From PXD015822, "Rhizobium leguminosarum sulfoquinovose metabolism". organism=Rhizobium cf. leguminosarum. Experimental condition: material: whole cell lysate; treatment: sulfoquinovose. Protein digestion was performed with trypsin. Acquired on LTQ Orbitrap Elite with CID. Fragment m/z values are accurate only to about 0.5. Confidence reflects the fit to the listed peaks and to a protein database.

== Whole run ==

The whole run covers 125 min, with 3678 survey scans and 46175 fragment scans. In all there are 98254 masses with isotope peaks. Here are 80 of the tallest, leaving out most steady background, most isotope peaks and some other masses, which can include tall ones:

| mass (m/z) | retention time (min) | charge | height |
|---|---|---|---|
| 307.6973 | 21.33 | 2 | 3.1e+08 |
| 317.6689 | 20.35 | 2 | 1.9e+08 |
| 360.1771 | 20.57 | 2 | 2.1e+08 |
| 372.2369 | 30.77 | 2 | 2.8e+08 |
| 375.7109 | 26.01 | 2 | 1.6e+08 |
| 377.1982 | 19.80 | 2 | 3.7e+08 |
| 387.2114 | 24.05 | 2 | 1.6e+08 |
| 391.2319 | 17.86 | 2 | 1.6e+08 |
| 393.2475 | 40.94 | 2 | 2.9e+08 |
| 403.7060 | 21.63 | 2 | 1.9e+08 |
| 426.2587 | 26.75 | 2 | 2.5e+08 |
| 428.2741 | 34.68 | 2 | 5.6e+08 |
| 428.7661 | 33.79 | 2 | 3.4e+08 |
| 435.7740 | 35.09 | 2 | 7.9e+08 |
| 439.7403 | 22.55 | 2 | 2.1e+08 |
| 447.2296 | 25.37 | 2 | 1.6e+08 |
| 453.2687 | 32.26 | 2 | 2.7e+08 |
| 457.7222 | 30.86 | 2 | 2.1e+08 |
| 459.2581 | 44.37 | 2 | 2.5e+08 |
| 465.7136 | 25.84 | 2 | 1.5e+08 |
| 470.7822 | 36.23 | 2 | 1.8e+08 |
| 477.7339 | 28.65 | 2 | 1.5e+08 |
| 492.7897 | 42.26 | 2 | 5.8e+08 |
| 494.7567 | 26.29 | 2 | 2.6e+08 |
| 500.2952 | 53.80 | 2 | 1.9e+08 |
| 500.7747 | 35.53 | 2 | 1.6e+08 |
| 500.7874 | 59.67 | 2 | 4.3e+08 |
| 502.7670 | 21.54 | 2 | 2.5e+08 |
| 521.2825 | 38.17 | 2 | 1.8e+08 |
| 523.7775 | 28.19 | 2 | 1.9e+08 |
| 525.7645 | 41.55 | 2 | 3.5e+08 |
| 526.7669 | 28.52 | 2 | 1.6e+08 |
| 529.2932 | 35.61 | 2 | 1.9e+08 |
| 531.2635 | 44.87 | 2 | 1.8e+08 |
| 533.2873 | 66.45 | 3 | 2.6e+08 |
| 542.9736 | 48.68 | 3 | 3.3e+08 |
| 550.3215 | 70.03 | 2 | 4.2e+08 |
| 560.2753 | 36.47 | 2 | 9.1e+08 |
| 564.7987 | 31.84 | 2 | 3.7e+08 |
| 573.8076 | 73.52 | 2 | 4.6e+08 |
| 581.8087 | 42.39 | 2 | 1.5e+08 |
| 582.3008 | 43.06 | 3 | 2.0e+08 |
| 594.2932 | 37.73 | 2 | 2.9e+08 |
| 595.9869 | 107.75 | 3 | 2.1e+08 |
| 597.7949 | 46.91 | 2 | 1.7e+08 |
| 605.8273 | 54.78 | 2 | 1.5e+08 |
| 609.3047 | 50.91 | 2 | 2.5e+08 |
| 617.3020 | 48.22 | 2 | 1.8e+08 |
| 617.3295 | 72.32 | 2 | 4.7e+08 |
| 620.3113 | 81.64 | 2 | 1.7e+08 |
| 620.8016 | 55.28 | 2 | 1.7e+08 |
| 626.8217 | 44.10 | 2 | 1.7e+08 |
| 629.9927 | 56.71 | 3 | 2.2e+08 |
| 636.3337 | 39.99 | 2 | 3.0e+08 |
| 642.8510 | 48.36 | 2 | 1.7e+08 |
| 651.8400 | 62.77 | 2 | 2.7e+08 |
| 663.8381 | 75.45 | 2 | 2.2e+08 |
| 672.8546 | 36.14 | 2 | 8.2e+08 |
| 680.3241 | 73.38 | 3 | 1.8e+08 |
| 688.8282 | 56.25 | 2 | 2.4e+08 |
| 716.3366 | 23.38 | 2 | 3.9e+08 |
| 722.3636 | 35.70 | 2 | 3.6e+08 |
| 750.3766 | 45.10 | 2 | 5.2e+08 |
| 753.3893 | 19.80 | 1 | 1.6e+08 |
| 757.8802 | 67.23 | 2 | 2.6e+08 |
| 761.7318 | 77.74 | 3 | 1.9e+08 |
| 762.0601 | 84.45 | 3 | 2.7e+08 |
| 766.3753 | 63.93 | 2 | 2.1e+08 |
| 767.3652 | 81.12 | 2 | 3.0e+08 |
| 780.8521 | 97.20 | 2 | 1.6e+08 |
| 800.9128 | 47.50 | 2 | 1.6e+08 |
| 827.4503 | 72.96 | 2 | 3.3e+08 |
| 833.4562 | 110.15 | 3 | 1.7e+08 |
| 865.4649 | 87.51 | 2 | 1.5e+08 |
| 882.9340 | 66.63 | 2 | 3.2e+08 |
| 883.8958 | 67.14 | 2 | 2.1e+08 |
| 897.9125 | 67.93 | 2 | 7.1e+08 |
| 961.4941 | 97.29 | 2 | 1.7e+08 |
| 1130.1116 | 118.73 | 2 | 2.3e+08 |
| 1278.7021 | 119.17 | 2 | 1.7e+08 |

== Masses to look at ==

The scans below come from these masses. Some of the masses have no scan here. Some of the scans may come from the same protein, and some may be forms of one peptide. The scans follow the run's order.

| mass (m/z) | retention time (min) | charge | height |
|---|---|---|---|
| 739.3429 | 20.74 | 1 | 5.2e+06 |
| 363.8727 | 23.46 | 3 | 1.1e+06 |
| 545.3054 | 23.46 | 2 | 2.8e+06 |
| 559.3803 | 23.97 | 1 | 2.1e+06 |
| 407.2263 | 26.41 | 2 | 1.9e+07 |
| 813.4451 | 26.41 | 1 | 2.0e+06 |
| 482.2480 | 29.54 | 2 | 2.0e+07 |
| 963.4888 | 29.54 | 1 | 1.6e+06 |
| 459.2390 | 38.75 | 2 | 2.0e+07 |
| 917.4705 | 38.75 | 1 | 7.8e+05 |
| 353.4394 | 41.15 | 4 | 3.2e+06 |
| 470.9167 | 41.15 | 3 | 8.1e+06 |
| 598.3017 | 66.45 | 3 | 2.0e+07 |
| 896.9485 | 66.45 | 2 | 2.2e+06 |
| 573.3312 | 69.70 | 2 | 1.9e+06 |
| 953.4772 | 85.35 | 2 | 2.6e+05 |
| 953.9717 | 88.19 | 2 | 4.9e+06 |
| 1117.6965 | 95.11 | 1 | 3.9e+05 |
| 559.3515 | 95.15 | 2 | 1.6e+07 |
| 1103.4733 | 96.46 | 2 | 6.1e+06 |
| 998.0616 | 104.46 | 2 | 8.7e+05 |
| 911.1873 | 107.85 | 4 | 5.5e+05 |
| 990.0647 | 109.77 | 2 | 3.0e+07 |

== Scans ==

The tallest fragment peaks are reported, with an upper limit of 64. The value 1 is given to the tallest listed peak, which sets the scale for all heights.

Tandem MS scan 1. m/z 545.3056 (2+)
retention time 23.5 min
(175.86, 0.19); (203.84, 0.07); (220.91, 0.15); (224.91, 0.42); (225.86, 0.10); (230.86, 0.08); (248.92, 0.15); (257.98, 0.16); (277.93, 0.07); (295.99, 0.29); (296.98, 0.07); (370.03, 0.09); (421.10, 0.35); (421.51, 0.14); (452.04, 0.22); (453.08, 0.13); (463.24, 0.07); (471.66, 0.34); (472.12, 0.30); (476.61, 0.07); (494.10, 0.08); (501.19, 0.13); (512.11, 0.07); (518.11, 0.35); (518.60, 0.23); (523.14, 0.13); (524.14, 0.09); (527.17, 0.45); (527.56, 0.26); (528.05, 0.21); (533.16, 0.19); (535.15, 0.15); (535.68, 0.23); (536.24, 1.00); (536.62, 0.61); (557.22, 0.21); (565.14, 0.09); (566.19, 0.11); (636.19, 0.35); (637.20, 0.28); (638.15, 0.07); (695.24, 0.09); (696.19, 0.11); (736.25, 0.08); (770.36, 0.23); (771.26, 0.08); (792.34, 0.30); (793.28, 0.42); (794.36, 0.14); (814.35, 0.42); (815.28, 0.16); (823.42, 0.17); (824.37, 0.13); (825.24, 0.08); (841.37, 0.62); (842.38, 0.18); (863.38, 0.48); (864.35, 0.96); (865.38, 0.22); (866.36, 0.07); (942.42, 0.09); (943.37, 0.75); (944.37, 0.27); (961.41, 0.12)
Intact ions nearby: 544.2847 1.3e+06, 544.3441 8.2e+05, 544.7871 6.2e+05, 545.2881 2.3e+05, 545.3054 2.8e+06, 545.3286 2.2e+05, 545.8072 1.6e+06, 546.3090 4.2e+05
Identified fragments:
557.22  y5
770.36  y7
841.37  y8
421.10  y8++
942.42  y9
471.66  y9++
248.92  b2
533.16  b5
814.35  b8
943.37  b9
823.42  y8-H2O
230.86  b2-H2O
220.91  a2
536.24  precursor-H2O++
771.26  y7 isotope
815.28  b8 isotope
842.38  y8 isotope
944.37  b9 isotope
Possible sequences:
- FTAGRPALEK, probability 99%
Protein: Mannitol dehydrogenase family protein (HLI17_24945, A0A7Y2R8S6, Rhizobium laguerreae)

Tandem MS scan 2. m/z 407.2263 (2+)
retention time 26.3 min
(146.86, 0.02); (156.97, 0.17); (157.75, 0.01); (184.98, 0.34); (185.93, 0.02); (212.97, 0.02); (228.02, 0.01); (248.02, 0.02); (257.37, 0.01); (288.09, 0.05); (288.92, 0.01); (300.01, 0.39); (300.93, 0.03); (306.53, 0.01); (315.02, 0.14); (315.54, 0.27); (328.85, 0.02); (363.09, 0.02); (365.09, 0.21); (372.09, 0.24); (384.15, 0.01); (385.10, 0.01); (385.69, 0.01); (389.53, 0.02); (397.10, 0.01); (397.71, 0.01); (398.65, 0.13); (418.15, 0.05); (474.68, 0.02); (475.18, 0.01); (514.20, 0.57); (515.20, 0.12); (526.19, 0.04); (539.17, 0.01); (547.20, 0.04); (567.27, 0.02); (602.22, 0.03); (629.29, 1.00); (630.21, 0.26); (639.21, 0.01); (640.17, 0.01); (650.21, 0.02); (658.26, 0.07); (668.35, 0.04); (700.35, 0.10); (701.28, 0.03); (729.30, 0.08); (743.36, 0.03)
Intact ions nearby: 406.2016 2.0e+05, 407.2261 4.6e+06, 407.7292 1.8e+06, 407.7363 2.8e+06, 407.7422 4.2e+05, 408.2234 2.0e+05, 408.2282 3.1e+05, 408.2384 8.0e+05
Identified fragments:
288.09  y2
514.20  y4
629.29  y5
315.54  y5++
700.35  y6
184.98  b2
300.01  b3
526.19  b5
156.97  a2 or y1-H2O
515.20  y4 isotope
630.21  y5 isotope
701.28  y6 isotope
Possible sequences:
- LADPEIR, probability 98%
Protein: Mannitol dehydrogenase family protein (HLI17_24945, A0A7Y2R8S6, Rhizobium laguerreae)

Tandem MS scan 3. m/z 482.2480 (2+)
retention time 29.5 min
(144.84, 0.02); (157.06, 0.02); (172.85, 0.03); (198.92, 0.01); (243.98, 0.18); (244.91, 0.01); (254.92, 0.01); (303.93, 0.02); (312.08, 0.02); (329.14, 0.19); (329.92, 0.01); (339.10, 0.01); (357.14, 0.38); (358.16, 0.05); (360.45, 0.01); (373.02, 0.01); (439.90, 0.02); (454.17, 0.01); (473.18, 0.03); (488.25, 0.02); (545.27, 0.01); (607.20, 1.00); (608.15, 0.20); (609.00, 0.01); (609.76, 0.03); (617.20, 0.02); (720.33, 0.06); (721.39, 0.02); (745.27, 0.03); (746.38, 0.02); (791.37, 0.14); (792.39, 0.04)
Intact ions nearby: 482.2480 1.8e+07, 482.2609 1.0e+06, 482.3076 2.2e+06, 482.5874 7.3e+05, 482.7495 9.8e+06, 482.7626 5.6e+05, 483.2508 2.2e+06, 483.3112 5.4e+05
Identified fragments:
607.20  y5
720.33  y6
791.37  y7
243.98  b3
357.14  b4
454.17  b5
329.14  a4
473.18  precursor-H2O++
358.16  b4 isotope
608.15  y5 isotope
721.39  y6 isotope
792.39  y7 isotope
Possible sequences:
- TAAIPGYDR, probability 99%
Protein: Mannitol dehydrogenase family protein (HLI17_24945, A0A7Y2R8S6, Rhizobium laguerreae)

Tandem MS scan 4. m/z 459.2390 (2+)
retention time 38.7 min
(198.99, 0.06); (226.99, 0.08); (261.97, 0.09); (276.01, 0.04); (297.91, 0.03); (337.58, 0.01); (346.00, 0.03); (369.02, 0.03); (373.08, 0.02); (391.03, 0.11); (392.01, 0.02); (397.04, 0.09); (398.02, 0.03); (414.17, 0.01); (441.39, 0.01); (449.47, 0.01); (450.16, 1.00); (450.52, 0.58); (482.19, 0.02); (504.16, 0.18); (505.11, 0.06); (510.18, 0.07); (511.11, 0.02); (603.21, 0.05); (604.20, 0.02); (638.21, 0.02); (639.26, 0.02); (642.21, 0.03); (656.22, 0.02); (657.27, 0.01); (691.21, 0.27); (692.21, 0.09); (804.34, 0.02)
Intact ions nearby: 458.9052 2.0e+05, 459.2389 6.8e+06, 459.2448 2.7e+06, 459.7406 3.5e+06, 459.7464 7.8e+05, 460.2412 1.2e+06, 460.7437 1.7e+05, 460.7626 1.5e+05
Identified fragments:
261.97  y2
391.03  y3
504.16  y4
603.21  y5
656.22  b5
297.91  b2-NH3
397.04  b3-NH3
510.18  b4-NH3
638.21  b5-H2O
639.26  b5-NH3
450.16  precursor-H2O++
392.01  y3 isotope
398.02  b3-NH3 isotope
505.11  y4 isotope
511.11  b4-NH3 isotope
604.20  y5 isotope
657.27  b5 isotope
Possible sequences:
- QWVLEDK, probability 99%
Protein: Mannitol dehydrogenase family protein (HLI17_24945, A0A7Y2R8S6, Rhizobium laguerreae)

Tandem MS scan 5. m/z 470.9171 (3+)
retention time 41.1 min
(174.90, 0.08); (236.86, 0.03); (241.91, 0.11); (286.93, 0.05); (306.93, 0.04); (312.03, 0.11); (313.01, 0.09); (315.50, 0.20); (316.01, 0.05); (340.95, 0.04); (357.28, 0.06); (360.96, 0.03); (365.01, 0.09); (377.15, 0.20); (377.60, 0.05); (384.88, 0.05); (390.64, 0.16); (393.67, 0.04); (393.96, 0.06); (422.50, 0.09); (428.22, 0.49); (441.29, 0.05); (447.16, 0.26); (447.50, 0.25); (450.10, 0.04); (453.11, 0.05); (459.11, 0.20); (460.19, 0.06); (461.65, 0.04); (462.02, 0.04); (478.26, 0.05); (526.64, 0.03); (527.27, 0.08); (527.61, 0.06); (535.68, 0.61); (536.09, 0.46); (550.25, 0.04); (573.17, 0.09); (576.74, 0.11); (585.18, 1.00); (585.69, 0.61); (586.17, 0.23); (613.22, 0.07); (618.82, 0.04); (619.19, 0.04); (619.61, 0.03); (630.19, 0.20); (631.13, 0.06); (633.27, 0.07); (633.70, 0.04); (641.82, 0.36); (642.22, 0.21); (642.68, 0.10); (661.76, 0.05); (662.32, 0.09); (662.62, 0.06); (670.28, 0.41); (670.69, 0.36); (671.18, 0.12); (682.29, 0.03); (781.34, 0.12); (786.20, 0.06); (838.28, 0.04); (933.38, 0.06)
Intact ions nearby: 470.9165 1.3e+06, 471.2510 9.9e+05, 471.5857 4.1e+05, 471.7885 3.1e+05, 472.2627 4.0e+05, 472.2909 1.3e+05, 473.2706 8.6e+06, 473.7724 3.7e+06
Identified fragments:
174.90  y1
312.03  y2
459.11  y3
573.17  y4
630.19  y5
315.50  y5++
365.01  y6++
786.20  y7
393.67  y7++
933.38  y8
535.68  y9++
585.18  y10++
641.82  y11++
428.22  y11+++
670.28  y12++
447.16  y12+++
241.91  b3
478.26  b5
682.29  b7
781.34  b8
838.28  b9
550.25  b11++
618.82  b12++
613.22  y5-NH3
631.13  y5 isotope
Possible sequences:
- AGIVHFGVGNFHR, probability 99%
Protein: Mannitol dehydrogenase family protein (HLI17_24945, A0A7Y2R8S6, Rhizobium laguerreae)

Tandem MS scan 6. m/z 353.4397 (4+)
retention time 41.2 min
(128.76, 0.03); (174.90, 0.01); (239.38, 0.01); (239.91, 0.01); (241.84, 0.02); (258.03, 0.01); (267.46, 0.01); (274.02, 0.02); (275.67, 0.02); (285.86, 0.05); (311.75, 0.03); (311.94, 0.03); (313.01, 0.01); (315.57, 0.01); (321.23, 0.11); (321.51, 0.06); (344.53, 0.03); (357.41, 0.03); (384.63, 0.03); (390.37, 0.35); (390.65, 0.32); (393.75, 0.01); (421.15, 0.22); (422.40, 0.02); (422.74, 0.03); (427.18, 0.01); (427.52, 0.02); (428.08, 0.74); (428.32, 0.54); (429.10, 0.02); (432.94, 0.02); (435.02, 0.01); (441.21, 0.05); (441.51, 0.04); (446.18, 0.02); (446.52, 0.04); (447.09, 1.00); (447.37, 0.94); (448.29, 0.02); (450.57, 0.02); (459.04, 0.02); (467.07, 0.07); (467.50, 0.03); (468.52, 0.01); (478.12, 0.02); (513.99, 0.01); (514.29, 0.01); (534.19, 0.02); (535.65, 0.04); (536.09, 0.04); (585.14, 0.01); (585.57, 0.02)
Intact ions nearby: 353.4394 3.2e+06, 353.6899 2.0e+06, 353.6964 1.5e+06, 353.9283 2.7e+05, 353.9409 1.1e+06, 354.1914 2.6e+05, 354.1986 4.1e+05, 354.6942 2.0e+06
Same neutral mass as scan 5, in a different charge state and at about the same time. The peaks in common include that scan's b3, y2, y9++, y11+++ and y12+++.
Identified fragments:
311.94  y2
467.07  y8++
535.65  y9++
390.37  y10+++
428.08  y11+++
447.09  y12+++
128.76  b2
241.84  b3
Possible sequences:
- AGIVHFGVGNFHR, probability 99%
Protein: Mannitol dehydrogenase family protein (HLI17_24945, A0A7Y2R8S6, Rhizobium laguerreae)

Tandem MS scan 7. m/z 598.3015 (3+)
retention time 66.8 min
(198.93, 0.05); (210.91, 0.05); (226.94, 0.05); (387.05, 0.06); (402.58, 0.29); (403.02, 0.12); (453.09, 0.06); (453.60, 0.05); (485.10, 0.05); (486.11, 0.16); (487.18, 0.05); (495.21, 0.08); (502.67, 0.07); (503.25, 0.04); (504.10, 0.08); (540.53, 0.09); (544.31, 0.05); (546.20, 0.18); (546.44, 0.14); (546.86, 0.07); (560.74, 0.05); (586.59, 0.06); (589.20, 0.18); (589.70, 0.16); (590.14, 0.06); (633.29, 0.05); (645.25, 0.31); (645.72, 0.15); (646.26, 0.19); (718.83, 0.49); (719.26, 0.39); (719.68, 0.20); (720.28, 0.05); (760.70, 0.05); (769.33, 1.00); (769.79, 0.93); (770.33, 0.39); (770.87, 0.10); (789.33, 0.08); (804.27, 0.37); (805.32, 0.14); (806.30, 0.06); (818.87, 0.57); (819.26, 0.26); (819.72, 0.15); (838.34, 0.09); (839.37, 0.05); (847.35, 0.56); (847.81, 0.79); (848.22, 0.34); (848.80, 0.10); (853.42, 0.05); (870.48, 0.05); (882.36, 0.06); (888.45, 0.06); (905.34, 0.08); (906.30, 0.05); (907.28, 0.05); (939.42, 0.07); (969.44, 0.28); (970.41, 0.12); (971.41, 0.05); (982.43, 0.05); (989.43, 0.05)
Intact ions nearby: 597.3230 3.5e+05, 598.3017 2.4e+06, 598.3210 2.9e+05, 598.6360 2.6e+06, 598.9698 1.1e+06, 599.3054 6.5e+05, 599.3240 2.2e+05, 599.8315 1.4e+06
Identified fragments:
544.31  y4
804.27  y6
403.02  y6++
905.34  y7
502.67  y8++
645.25  y11++
718.83  y12++
769.33  y13++
818.87  y14++
546.44  y14+++
847.81  y15++
789.33  b8
989.43  b10
495.21  b10++
870.48  b9-H2O
805.32  y6 isotope
906.30  y7 isotope
Possible sequences:
- VGVTFVADVTPYEHMK, probability 99%
Protein: Mannitol dehydrogenase family protein (HLI17_24945, A0A7Y2R8S6, Rhizobium laguerreae)

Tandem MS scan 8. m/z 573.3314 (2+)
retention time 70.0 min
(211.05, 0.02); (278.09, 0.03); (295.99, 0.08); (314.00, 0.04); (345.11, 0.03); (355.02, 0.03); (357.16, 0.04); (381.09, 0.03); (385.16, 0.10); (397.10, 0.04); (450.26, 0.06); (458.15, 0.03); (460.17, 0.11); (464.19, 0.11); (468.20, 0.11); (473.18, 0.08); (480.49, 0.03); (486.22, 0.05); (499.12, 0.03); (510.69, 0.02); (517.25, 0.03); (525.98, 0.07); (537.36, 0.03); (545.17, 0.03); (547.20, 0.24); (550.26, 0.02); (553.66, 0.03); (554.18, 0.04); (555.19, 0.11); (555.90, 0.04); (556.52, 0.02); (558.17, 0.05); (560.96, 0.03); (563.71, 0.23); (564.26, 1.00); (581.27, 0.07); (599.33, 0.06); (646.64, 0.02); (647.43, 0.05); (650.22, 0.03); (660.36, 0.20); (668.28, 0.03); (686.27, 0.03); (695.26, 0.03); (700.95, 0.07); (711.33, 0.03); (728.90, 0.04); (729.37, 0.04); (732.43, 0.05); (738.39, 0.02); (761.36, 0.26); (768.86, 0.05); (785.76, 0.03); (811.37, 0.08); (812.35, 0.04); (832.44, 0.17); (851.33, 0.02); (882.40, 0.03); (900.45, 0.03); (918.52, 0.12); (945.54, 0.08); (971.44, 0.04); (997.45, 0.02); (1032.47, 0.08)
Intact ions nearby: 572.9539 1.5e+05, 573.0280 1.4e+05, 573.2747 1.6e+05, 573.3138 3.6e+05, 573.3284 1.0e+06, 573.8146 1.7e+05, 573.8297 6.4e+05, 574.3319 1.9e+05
Identified fragments:
345.11  y3
460.17  y4
547.20  y5
660.36  y6
761.36  y7
832.44  y8
945.54  y9
473.18  y9++
1032.47  y10
385.16  b4
486.22  b5
599.33  b6
686.27  b7
900.45  b9
971.44  b10
464.19  y9-H2O++
468.20  b5-H2O
581.27  b6-H2O
668.28  b7-H2O
882.40  b9-H2O
357.16  a4
564.26  precursor-H2O++
Possible sequences:
- LSLATLSDVAR, probability 99%
Protein: Mannitol dehydrogenase family protein (HLI17_24945, A0A7Y2R8S6, Rhizobium laguerreae)

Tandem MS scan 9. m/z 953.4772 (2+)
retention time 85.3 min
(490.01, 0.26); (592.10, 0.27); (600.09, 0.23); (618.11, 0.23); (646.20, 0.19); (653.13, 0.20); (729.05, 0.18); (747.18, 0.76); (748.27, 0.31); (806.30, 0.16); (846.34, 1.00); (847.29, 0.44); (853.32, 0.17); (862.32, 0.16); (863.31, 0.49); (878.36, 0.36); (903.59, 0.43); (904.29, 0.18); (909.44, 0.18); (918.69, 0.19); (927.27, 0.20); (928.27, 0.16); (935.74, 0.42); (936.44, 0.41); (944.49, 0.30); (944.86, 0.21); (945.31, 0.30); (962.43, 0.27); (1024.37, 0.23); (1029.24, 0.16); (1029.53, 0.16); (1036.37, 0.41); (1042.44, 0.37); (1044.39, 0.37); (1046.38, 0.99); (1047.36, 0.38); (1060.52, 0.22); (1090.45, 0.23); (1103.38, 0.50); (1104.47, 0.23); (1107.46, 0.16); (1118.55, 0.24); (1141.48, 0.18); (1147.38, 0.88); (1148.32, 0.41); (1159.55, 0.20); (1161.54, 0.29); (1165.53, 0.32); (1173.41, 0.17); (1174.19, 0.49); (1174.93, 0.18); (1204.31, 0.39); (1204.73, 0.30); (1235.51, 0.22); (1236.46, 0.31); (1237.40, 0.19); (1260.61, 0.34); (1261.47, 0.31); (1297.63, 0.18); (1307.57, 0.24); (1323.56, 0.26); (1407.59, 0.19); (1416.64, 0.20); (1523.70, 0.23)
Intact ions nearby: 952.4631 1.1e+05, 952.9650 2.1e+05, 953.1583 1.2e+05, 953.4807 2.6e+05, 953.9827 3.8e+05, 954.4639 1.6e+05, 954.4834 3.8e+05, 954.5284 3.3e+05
Identified fragments:
490.01  y4
618.11  y5
747.18  y6
846.34  y7
945.31  y8
1046.38  y9
1147.38  y10
1260.61  y11
1407.59  y12
646.20  b6
1060.52  b10
1159.55  b11
1416.64  b13
600.09  y5-H2O
1042.44  b10-H2O
1141.48  b11-H2O
944.49  precursor-H2O++
748.27  y6 isotope
847.29  y7 isotope
1047.36  y9 isotope
1148.32  y10 isotope
1261.47  y11 isotope
Possible sequences:
- LAAQDFLTTVVEQDNNK, probability 99%
Protein: Mannitol dehydrogenase family protein (HLI17_24945, A0A7Y2R8S6, Rhizobium laguerreae)

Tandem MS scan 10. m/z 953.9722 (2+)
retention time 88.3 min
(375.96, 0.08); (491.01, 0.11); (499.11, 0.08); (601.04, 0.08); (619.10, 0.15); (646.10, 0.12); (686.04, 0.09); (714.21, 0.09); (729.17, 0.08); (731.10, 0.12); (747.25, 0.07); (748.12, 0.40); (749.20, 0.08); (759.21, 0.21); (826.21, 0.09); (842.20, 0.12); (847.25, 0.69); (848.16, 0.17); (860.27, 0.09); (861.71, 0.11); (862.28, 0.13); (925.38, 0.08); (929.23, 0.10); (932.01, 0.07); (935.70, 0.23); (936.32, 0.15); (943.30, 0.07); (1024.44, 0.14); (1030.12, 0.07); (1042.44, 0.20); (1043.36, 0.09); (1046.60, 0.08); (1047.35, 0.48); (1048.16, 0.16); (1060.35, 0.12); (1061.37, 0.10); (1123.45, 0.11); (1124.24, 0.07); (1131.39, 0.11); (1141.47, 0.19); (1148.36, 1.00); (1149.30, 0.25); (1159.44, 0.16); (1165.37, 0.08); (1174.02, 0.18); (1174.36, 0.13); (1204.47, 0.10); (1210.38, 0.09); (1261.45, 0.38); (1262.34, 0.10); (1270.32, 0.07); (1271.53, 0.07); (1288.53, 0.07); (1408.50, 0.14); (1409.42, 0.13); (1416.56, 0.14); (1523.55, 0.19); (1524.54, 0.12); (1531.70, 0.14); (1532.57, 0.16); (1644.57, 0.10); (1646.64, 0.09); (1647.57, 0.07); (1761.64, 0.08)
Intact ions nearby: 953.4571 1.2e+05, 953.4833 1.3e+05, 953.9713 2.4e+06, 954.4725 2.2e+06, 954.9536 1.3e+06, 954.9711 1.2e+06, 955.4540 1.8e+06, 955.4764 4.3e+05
Compared with scan 9, this peptide measures about 0.99 Da heavier. Recurring here: scan 9's b6, b10, b11 and b13.
Identified fragments:
375.96  y3
491.01  y4
619.10  y5
748.12  y6
847.25  y7
1047.35  y9
1148.36  y10
1261.45  y11
1408.50  y12
1523.55  y13
826.21  y14++
862.28  y15++
499.11  b5
646.10  b6
759.21  b7
860.27  b8
1060.35  b10
1159.44  b11
1288.53  b12
1416.56  b13
1531.70  b14
1646.64  b15
601.04  y5-H2O
731.10  y6-NH3
929.23  y8-NH3
1131.39  y10-NH3
842.20  b8-H2O
943.30  b9-H2O
1042.44  b10-H2O
1141.47  b11-H2O
749.20  y6 isotope
848.16  y7 isotope
1048.16  y9 isotope
1061.37  b10 isotope
1149.30  y10 isotope
1262.34  y11 isotope
1409.42  y12 isotope
1524.54  y13 isotope
1532.57  b14 isotope
1647.57  b15 isotope
Possible sequences:
- LAAQDFLTTVVEQDN[Deamidated]NK, probability 65%
- LAAQDFLTTVVEQDNN[Deamidated]K, probability 30%
These differ only in where the modification sits.
Protein: Mannitol dehydrogenase family protein (HLI17_24945, A0A7Y2R8S6, Rhizobium laguerreae)

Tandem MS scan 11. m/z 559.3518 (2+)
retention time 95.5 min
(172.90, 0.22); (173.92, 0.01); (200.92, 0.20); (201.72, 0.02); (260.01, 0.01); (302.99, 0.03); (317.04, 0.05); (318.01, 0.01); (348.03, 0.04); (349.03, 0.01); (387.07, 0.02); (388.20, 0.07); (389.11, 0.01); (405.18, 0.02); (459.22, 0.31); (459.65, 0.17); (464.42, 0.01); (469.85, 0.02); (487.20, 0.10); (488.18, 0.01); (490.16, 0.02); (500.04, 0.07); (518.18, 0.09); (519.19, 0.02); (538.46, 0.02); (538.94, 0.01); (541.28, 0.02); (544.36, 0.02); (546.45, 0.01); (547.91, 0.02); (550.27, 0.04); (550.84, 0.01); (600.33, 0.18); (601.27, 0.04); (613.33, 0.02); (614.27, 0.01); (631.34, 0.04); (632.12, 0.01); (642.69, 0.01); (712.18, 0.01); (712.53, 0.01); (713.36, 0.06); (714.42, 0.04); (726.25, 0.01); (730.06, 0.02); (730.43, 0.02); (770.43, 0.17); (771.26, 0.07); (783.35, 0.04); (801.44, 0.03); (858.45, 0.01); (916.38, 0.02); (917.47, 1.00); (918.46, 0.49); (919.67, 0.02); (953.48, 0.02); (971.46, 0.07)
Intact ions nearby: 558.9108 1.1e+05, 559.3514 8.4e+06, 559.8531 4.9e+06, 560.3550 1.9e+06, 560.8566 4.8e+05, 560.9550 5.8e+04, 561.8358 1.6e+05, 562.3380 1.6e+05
Identified fragments:
317.04  y3
388.20  y4
487.20  y5
600.33  y6
713.36  y7
770.43  y8
917.47  y9
459.22  y9++
200.92  b2
348.03  b3
518.18  b5
631.34  b6
730.43  b7
801.44  b8
971.46  b10
613.33  b6-H2O
783.35  b8-H2O
172.90  a2
550.27  precursor-H2O++
389.11  y4 isotope
488.18  y5 isotope
519.19  b5 isotope
601.27  y6 isotope
771.26  y8 isotope
918.46  y9 isotope
Possible sequences:
- TVFGLIVAGLK, probability 99%
Protein: Mannitol dehydrogenase family protein (HLI17_24945, A0A7Y2R8S6, Rhizobium laguerreae)

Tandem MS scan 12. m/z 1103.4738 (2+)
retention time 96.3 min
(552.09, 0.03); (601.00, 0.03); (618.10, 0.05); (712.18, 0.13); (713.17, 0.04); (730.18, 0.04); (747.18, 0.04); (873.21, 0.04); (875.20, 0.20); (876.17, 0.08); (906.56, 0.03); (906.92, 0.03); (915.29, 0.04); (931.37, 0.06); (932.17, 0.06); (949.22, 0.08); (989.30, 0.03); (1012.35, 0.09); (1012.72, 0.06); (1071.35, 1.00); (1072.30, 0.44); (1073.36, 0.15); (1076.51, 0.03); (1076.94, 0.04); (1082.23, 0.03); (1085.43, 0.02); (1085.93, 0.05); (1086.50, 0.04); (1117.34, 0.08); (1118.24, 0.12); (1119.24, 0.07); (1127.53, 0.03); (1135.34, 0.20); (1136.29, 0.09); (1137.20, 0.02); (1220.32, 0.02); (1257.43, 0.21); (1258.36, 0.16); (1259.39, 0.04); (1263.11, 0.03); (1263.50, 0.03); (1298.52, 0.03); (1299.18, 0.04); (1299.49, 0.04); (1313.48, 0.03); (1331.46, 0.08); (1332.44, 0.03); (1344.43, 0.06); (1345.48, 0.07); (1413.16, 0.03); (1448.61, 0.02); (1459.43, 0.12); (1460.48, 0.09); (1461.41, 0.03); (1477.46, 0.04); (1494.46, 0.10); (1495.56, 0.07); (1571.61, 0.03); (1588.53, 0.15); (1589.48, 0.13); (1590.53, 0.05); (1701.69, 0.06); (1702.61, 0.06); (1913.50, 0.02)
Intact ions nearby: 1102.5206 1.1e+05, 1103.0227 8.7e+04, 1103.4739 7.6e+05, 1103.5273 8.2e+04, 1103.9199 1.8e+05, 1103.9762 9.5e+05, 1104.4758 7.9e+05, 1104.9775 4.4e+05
Identified fragments:
552.09  y4
712.18  y5
875.20  y6
1071.35  y8
1257.43  y9
1344.43  y10
1459.43  y11
1588.53  y12
1701.69  y13
915.29  y14++
618.10  b5
747.18  b6
949.22  b8
1135.34  b9
1331.46  b11
1494.46  b12
1571.61  y12-NH3
601.00  b5-NH3
730.18  b6-NH3
931.37  b8-H2O
1117.34  b9-H2O
1118.24  b9-NH3
1313.48  b11-H2O
1477.46  b12-NH3
713.17  y5 isotope
876.17  y6 isotope
1072.30  y8 isotope
1119.24  b9-NH3 isotope
1136.29  b9 isotope
1258.36  y9 isotope
1332.44  b11 isotope
1460.48  y11 isotope
1495.56  b12 isotope
1589.48  y12 isotope
1702.61  y13 isotope
Possible sequences:
- DNFQIEDSWPVYC[Carbamidomethyl]EEFK, probability 99%
Protein: Mannitol dehydrogenase family protein (HLI17_24945, A0A7Y2R8S6, Rhizobium laguerreae)

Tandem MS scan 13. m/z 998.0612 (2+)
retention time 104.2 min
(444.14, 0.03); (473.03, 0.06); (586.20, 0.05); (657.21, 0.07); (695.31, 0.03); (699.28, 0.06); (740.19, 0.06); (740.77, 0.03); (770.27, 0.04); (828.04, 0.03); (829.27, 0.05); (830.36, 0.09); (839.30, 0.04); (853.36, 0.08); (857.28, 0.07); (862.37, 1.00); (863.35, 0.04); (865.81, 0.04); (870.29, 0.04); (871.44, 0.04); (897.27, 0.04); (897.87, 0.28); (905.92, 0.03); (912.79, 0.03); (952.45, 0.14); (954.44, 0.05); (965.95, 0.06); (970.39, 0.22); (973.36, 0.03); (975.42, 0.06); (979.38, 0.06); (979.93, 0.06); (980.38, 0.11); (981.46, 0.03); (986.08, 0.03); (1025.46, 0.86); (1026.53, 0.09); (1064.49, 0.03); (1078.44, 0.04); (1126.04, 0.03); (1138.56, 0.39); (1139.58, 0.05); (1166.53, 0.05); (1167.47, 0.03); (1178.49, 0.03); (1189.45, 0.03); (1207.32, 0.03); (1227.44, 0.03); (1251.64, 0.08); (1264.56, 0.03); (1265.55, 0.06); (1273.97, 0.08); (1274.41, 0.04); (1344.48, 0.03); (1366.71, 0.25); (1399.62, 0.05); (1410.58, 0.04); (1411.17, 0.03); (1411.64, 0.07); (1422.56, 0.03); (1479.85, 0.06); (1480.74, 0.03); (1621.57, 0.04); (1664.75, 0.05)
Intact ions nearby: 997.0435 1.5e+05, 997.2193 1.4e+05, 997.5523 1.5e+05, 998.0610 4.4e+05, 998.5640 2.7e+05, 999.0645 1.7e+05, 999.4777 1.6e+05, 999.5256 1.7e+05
Identified fragments:
444.14  y4
586.20  y6
657.21  y7
1025.46  y11
1138.56  y12
1251.64  y13
1366.71  y14
1479.85  y15
862.37  y17++
897.87  y18++
857.28  b8
970.39  b9
1166.53  b11
1664.75  b17
839.30  b8-H2O
952.45  b9-H2O
1026.53  y11 isotope
1139.58  y12 isotope
1167.47  b11 isotope
Possible sequences:
- VTAPM[Oxidation]IDILPVGDAAAIIAK, probability 99%
Protein: Mannitol dehydrogenase family protein (HLI17_24945, A0A7Y2R8S6, Rhizobium laguerreae)

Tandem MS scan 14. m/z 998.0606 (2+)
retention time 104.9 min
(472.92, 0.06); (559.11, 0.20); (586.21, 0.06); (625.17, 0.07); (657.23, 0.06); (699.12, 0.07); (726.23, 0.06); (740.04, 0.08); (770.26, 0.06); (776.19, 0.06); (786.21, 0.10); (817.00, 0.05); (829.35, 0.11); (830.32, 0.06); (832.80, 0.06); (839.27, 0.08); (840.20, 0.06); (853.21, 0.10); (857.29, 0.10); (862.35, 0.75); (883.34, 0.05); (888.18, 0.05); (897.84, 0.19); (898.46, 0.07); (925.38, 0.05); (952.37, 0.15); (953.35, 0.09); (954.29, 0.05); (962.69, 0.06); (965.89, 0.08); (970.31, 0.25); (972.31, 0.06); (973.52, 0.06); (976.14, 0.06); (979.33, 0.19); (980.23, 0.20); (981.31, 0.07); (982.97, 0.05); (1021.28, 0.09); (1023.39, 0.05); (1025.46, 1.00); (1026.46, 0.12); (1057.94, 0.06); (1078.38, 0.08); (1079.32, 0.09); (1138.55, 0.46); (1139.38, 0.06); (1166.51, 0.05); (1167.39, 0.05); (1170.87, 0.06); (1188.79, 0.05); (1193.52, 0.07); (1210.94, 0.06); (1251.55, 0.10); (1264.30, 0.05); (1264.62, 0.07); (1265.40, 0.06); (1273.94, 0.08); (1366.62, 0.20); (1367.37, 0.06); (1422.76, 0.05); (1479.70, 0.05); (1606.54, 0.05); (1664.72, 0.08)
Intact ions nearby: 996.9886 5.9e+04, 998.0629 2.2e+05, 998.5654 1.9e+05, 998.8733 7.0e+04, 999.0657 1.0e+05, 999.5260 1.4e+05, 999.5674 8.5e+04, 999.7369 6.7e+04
Same precursor as scan 13. The peaks in common include scan 13's y7, y11, y12, y13, y14, y15, y17++ and y18++.
Identified fragments:
586.21  y6
657.23  y7
829.35  y9
1025.46  y11
1138.55  y12
1251.55  y13
1366.62  y14
1479.70  y15
862.35  y17++
897.84  y18++
857.29  b8
970.31  b9
1166.51  b11
1664.72  b17
726.23  b7-H2O
839.27  b8-H2O
952.37  b9-H2O
830.32  y9 isotope
953.35  b9-H2O isotope
1026.46  y11 isotope
1139.38  y12 isotope
Possible sequences:
- VTAPM[Oxidation]IDILPVGDAAAIIAK, probability 99%
Protein: Mannitol dehydrogenase family protein (HLI17_24945, A0A7Y2R8S6, Rhizobium laguerreae)

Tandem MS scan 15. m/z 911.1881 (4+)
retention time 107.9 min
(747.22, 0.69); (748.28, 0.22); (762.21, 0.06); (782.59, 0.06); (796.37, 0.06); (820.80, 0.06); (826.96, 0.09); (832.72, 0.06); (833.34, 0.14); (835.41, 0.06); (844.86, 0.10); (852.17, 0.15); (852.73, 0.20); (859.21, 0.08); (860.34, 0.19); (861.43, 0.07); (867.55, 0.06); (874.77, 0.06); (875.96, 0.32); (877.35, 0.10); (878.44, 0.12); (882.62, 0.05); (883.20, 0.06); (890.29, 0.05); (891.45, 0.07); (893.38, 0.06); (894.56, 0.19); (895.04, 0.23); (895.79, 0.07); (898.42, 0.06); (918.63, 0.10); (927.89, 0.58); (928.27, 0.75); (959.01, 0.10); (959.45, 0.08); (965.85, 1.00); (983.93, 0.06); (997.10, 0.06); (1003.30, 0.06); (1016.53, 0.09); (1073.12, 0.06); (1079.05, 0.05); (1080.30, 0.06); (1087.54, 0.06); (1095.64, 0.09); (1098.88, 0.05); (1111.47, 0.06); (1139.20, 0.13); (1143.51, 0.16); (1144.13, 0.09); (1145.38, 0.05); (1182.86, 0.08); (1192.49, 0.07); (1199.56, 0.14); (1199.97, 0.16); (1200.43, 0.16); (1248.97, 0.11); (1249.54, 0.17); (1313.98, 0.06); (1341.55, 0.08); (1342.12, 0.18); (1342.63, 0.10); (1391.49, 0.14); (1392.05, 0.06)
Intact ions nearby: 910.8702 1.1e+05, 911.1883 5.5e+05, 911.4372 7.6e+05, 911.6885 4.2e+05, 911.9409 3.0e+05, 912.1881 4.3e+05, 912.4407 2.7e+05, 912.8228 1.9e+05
Identified fragments:
747.22  y7
860.34  y8
959.45  y9
1016.53  y10
1087.54  y11
1199.97  b21++
1249.54  b22++
833.34  b22+++
852.17  b23+++
875.96  b24+++
1341.55  b25++
895.04  b25+++
1391.49  b26++
928.27  b26+++
965.85  b27+++
748.28  y7 isotope
861.43  y8 isotope
Possible sequences:
- AHQAIYLDDLFNAGMDHDWAIVGAGVLPSDAAMR picked at isotope +1, probability 35%
- AHQAIYLDDLFN[Deamidated]AGMDHDWAIVGAGVLPSDAAMR, probability 20%
The extra dalton could be deamidation or an isotope peak.
Protein: Mannitol dehydrogenase family protein (HLI17_24945, A0A7Y2R8S6, Rhizobium laguerreae), if the peptide is right

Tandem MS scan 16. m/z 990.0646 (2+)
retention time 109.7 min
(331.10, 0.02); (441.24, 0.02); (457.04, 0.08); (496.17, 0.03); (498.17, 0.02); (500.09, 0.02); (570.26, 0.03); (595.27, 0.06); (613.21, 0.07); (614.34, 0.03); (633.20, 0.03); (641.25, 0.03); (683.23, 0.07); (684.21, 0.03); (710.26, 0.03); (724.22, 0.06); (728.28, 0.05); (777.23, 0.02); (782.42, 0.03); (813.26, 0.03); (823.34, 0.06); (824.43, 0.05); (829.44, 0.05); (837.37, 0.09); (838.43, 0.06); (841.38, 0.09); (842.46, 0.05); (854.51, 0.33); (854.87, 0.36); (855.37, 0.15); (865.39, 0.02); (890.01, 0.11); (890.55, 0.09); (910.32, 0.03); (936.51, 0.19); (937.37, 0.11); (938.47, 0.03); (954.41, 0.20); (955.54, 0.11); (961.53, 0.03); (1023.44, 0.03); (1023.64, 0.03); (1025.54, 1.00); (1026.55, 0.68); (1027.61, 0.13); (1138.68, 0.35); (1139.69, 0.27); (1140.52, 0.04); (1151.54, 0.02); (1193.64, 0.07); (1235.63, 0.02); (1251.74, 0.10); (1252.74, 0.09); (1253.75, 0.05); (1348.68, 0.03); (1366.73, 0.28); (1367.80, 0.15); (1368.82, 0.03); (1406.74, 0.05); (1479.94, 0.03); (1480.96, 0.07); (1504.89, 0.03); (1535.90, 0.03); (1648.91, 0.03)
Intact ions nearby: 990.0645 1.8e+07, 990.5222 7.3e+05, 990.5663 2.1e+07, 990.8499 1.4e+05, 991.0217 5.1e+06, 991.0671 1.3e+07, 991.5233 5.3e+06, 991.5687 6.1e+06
Relative to scan 14, this peptide measures about 15.99 Da lighter. Shared peaks include that scan's y9, y11, y12, y13, y14 and y15. Shifted by that mass, divided by the ion's charge: scan 14's b8 to 841.38, b9 to 954.41, b17 to 1648.91, y18++ to 890.01.
Identified fragments:
331.10  y3
829.44  y9
1025.54  y11
1138.68  y12
1251.74  y13
1366.73  y14
1479.94  y15
854.87  y17++
890.01  y18++
500.09  b5
613.21  b6
728.28  b7
841.38  b8
954.41  b9
1535.90  b16
1648.91  b17
498.17  y5-NH3
1348.68  y14-H2O
595.27  b6-H2O
710.26  b7-H2O
823.34  b8-H2O
936.51  b9-H2O
614.34  b6 isotope
842.46  b8 isotope
937.37  b9-H2O isotope
955.54  b9 isotope
1026.55  y11 isotope
1139.69  y12 isotope
1252.74  y13 isotope
1367.80  y14 isotope
Possible sequences:
- VTAPMIDILPVGDAAAIIAK, probability 99%
Protein: Mannitol dehydrogenase family protein (HLI17_24945, A0A7Y2R8S6, Rhizobium laguerreae)

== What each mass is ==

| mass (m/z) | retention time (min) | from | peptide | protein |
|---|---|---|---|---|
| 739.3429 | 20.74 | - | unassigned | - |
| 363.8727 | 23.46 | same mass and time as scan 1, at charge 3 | FTAGRPALEK | Mannitol dehydrogenase family protein (A0A7Y2R8S6) |
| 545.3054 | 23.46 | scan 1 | FTAGRPALEK | Mannitol dehydrogenase family protein (A0A7Y2R8S6) |
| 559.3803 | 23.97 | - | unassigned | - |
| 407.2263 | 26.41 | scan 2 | LADPEIR | Mannitol dehydrogenase family protein (A0A7Y2R8S6) |
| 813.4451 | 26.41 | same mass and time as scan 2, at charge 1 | LADPEIR | Mannitol dehydrogenase family protein (A0A7Y2R8S6) |
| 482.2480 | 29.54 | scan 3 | TAAIPGYDR | Mannitol dehydrogenase family protein (A0A7Y2R8S6) |
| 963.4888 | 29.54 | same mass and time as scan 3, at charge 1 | TAAIPGYDR | Mannitol dehydrogenase family protein (A0A7Y2R8S6) |
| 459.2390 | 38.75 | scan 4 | QWVLEDK | Mannitol dehydrogenase family protein (A0A7Y2R8S6) |
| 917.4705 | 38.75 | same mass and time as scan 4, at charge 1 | QWVLEDK | Mannitol dehydrogenase family protein (A0A7Y2R8S6) |
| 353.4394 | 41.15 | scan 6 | AGIVHFGVGNFHR | Mannitol dehydrogenase family protein (A0A7Y2R8S6) |
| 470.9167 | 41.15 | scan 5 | AGIVHFGVGNFHR | Mannitol dehydrogenase family protein (A0A7Y2R8S6) |
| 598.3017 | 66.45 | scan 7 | VGVTFVADVTPYEHMK | Mannitol dehydrogenase family protein (A0A7Y2R8S6) |
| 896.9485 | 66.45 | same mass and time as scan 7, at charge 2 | VGVTFVADVTPYEHMK | Mannitol dehydrogenase family protein (A0A7Y2R8S6) |
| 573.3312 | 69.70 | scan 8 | LSLATLSDVAR | Mannitol dehydrogenase family protein (A0A7Y2R8S6) |
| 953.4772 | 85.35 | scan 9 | LAAQDFLTTVVEQDNNK | Mannitol dehydrogenase family protein (A0A7Y2R8S6) |
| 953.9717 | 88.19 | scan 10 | LAAQDFLTTVVEQDN[Deamidated]NK (site uncertain) | Mannitol dehydrogenase family protein (A0A7Y2R8S6) |
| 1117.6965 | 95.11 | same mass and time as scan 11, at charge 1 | TVFGLIVAGLK | Mannitol dehydrogenase family protein (A0A7Y2R8S6) |
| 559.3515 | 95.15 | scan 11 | TVFGLIVAGLK | Mannitol dehydrogenase family protein (A0A7Y2R8S6) |
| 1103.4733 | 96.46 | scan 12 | DNFQIEDSWPVYC[Carbamidomethyl]EEFK | Mannitol dehydrogenase family protein (A0A7Y2R8S6) |
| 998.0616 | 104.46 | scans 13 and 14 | VTAPM[Oxidation]IDILPVGDAAAIIAK | Mannitol dehydrogenase family protein (A0A7Y2R8S6) |
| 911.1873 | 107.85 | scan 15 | AHQAIYLDDLFNAGMDHDWAIVGAGVLPSDAAMR picked at isotope +1 (only a guess) | Mannitol dehydrogenase family protein (A0A7Y2R8S6), if the peptide is right |
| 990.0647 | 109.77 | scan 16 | VTAPMIDILPVGDAAAIIAK | Mannitol dehydrogenase family protein (A0A7Y2R8S6) |

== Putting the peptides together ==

- Scans 1, 2, 3, 4, 5, 6, 7, 8, 9, 10, 11, 12, 13, 14 and 16: 11 peptides of Mannitol dehydrogenase family protein (HLI17_24945, A0A7Y2R8S6, Rhizobium laguerreae). These scans cover residues 5-24, 29-41, 78-94, 99-125, 163-173 and 245-294 of its 493 residues. Scan 15 may belong here too.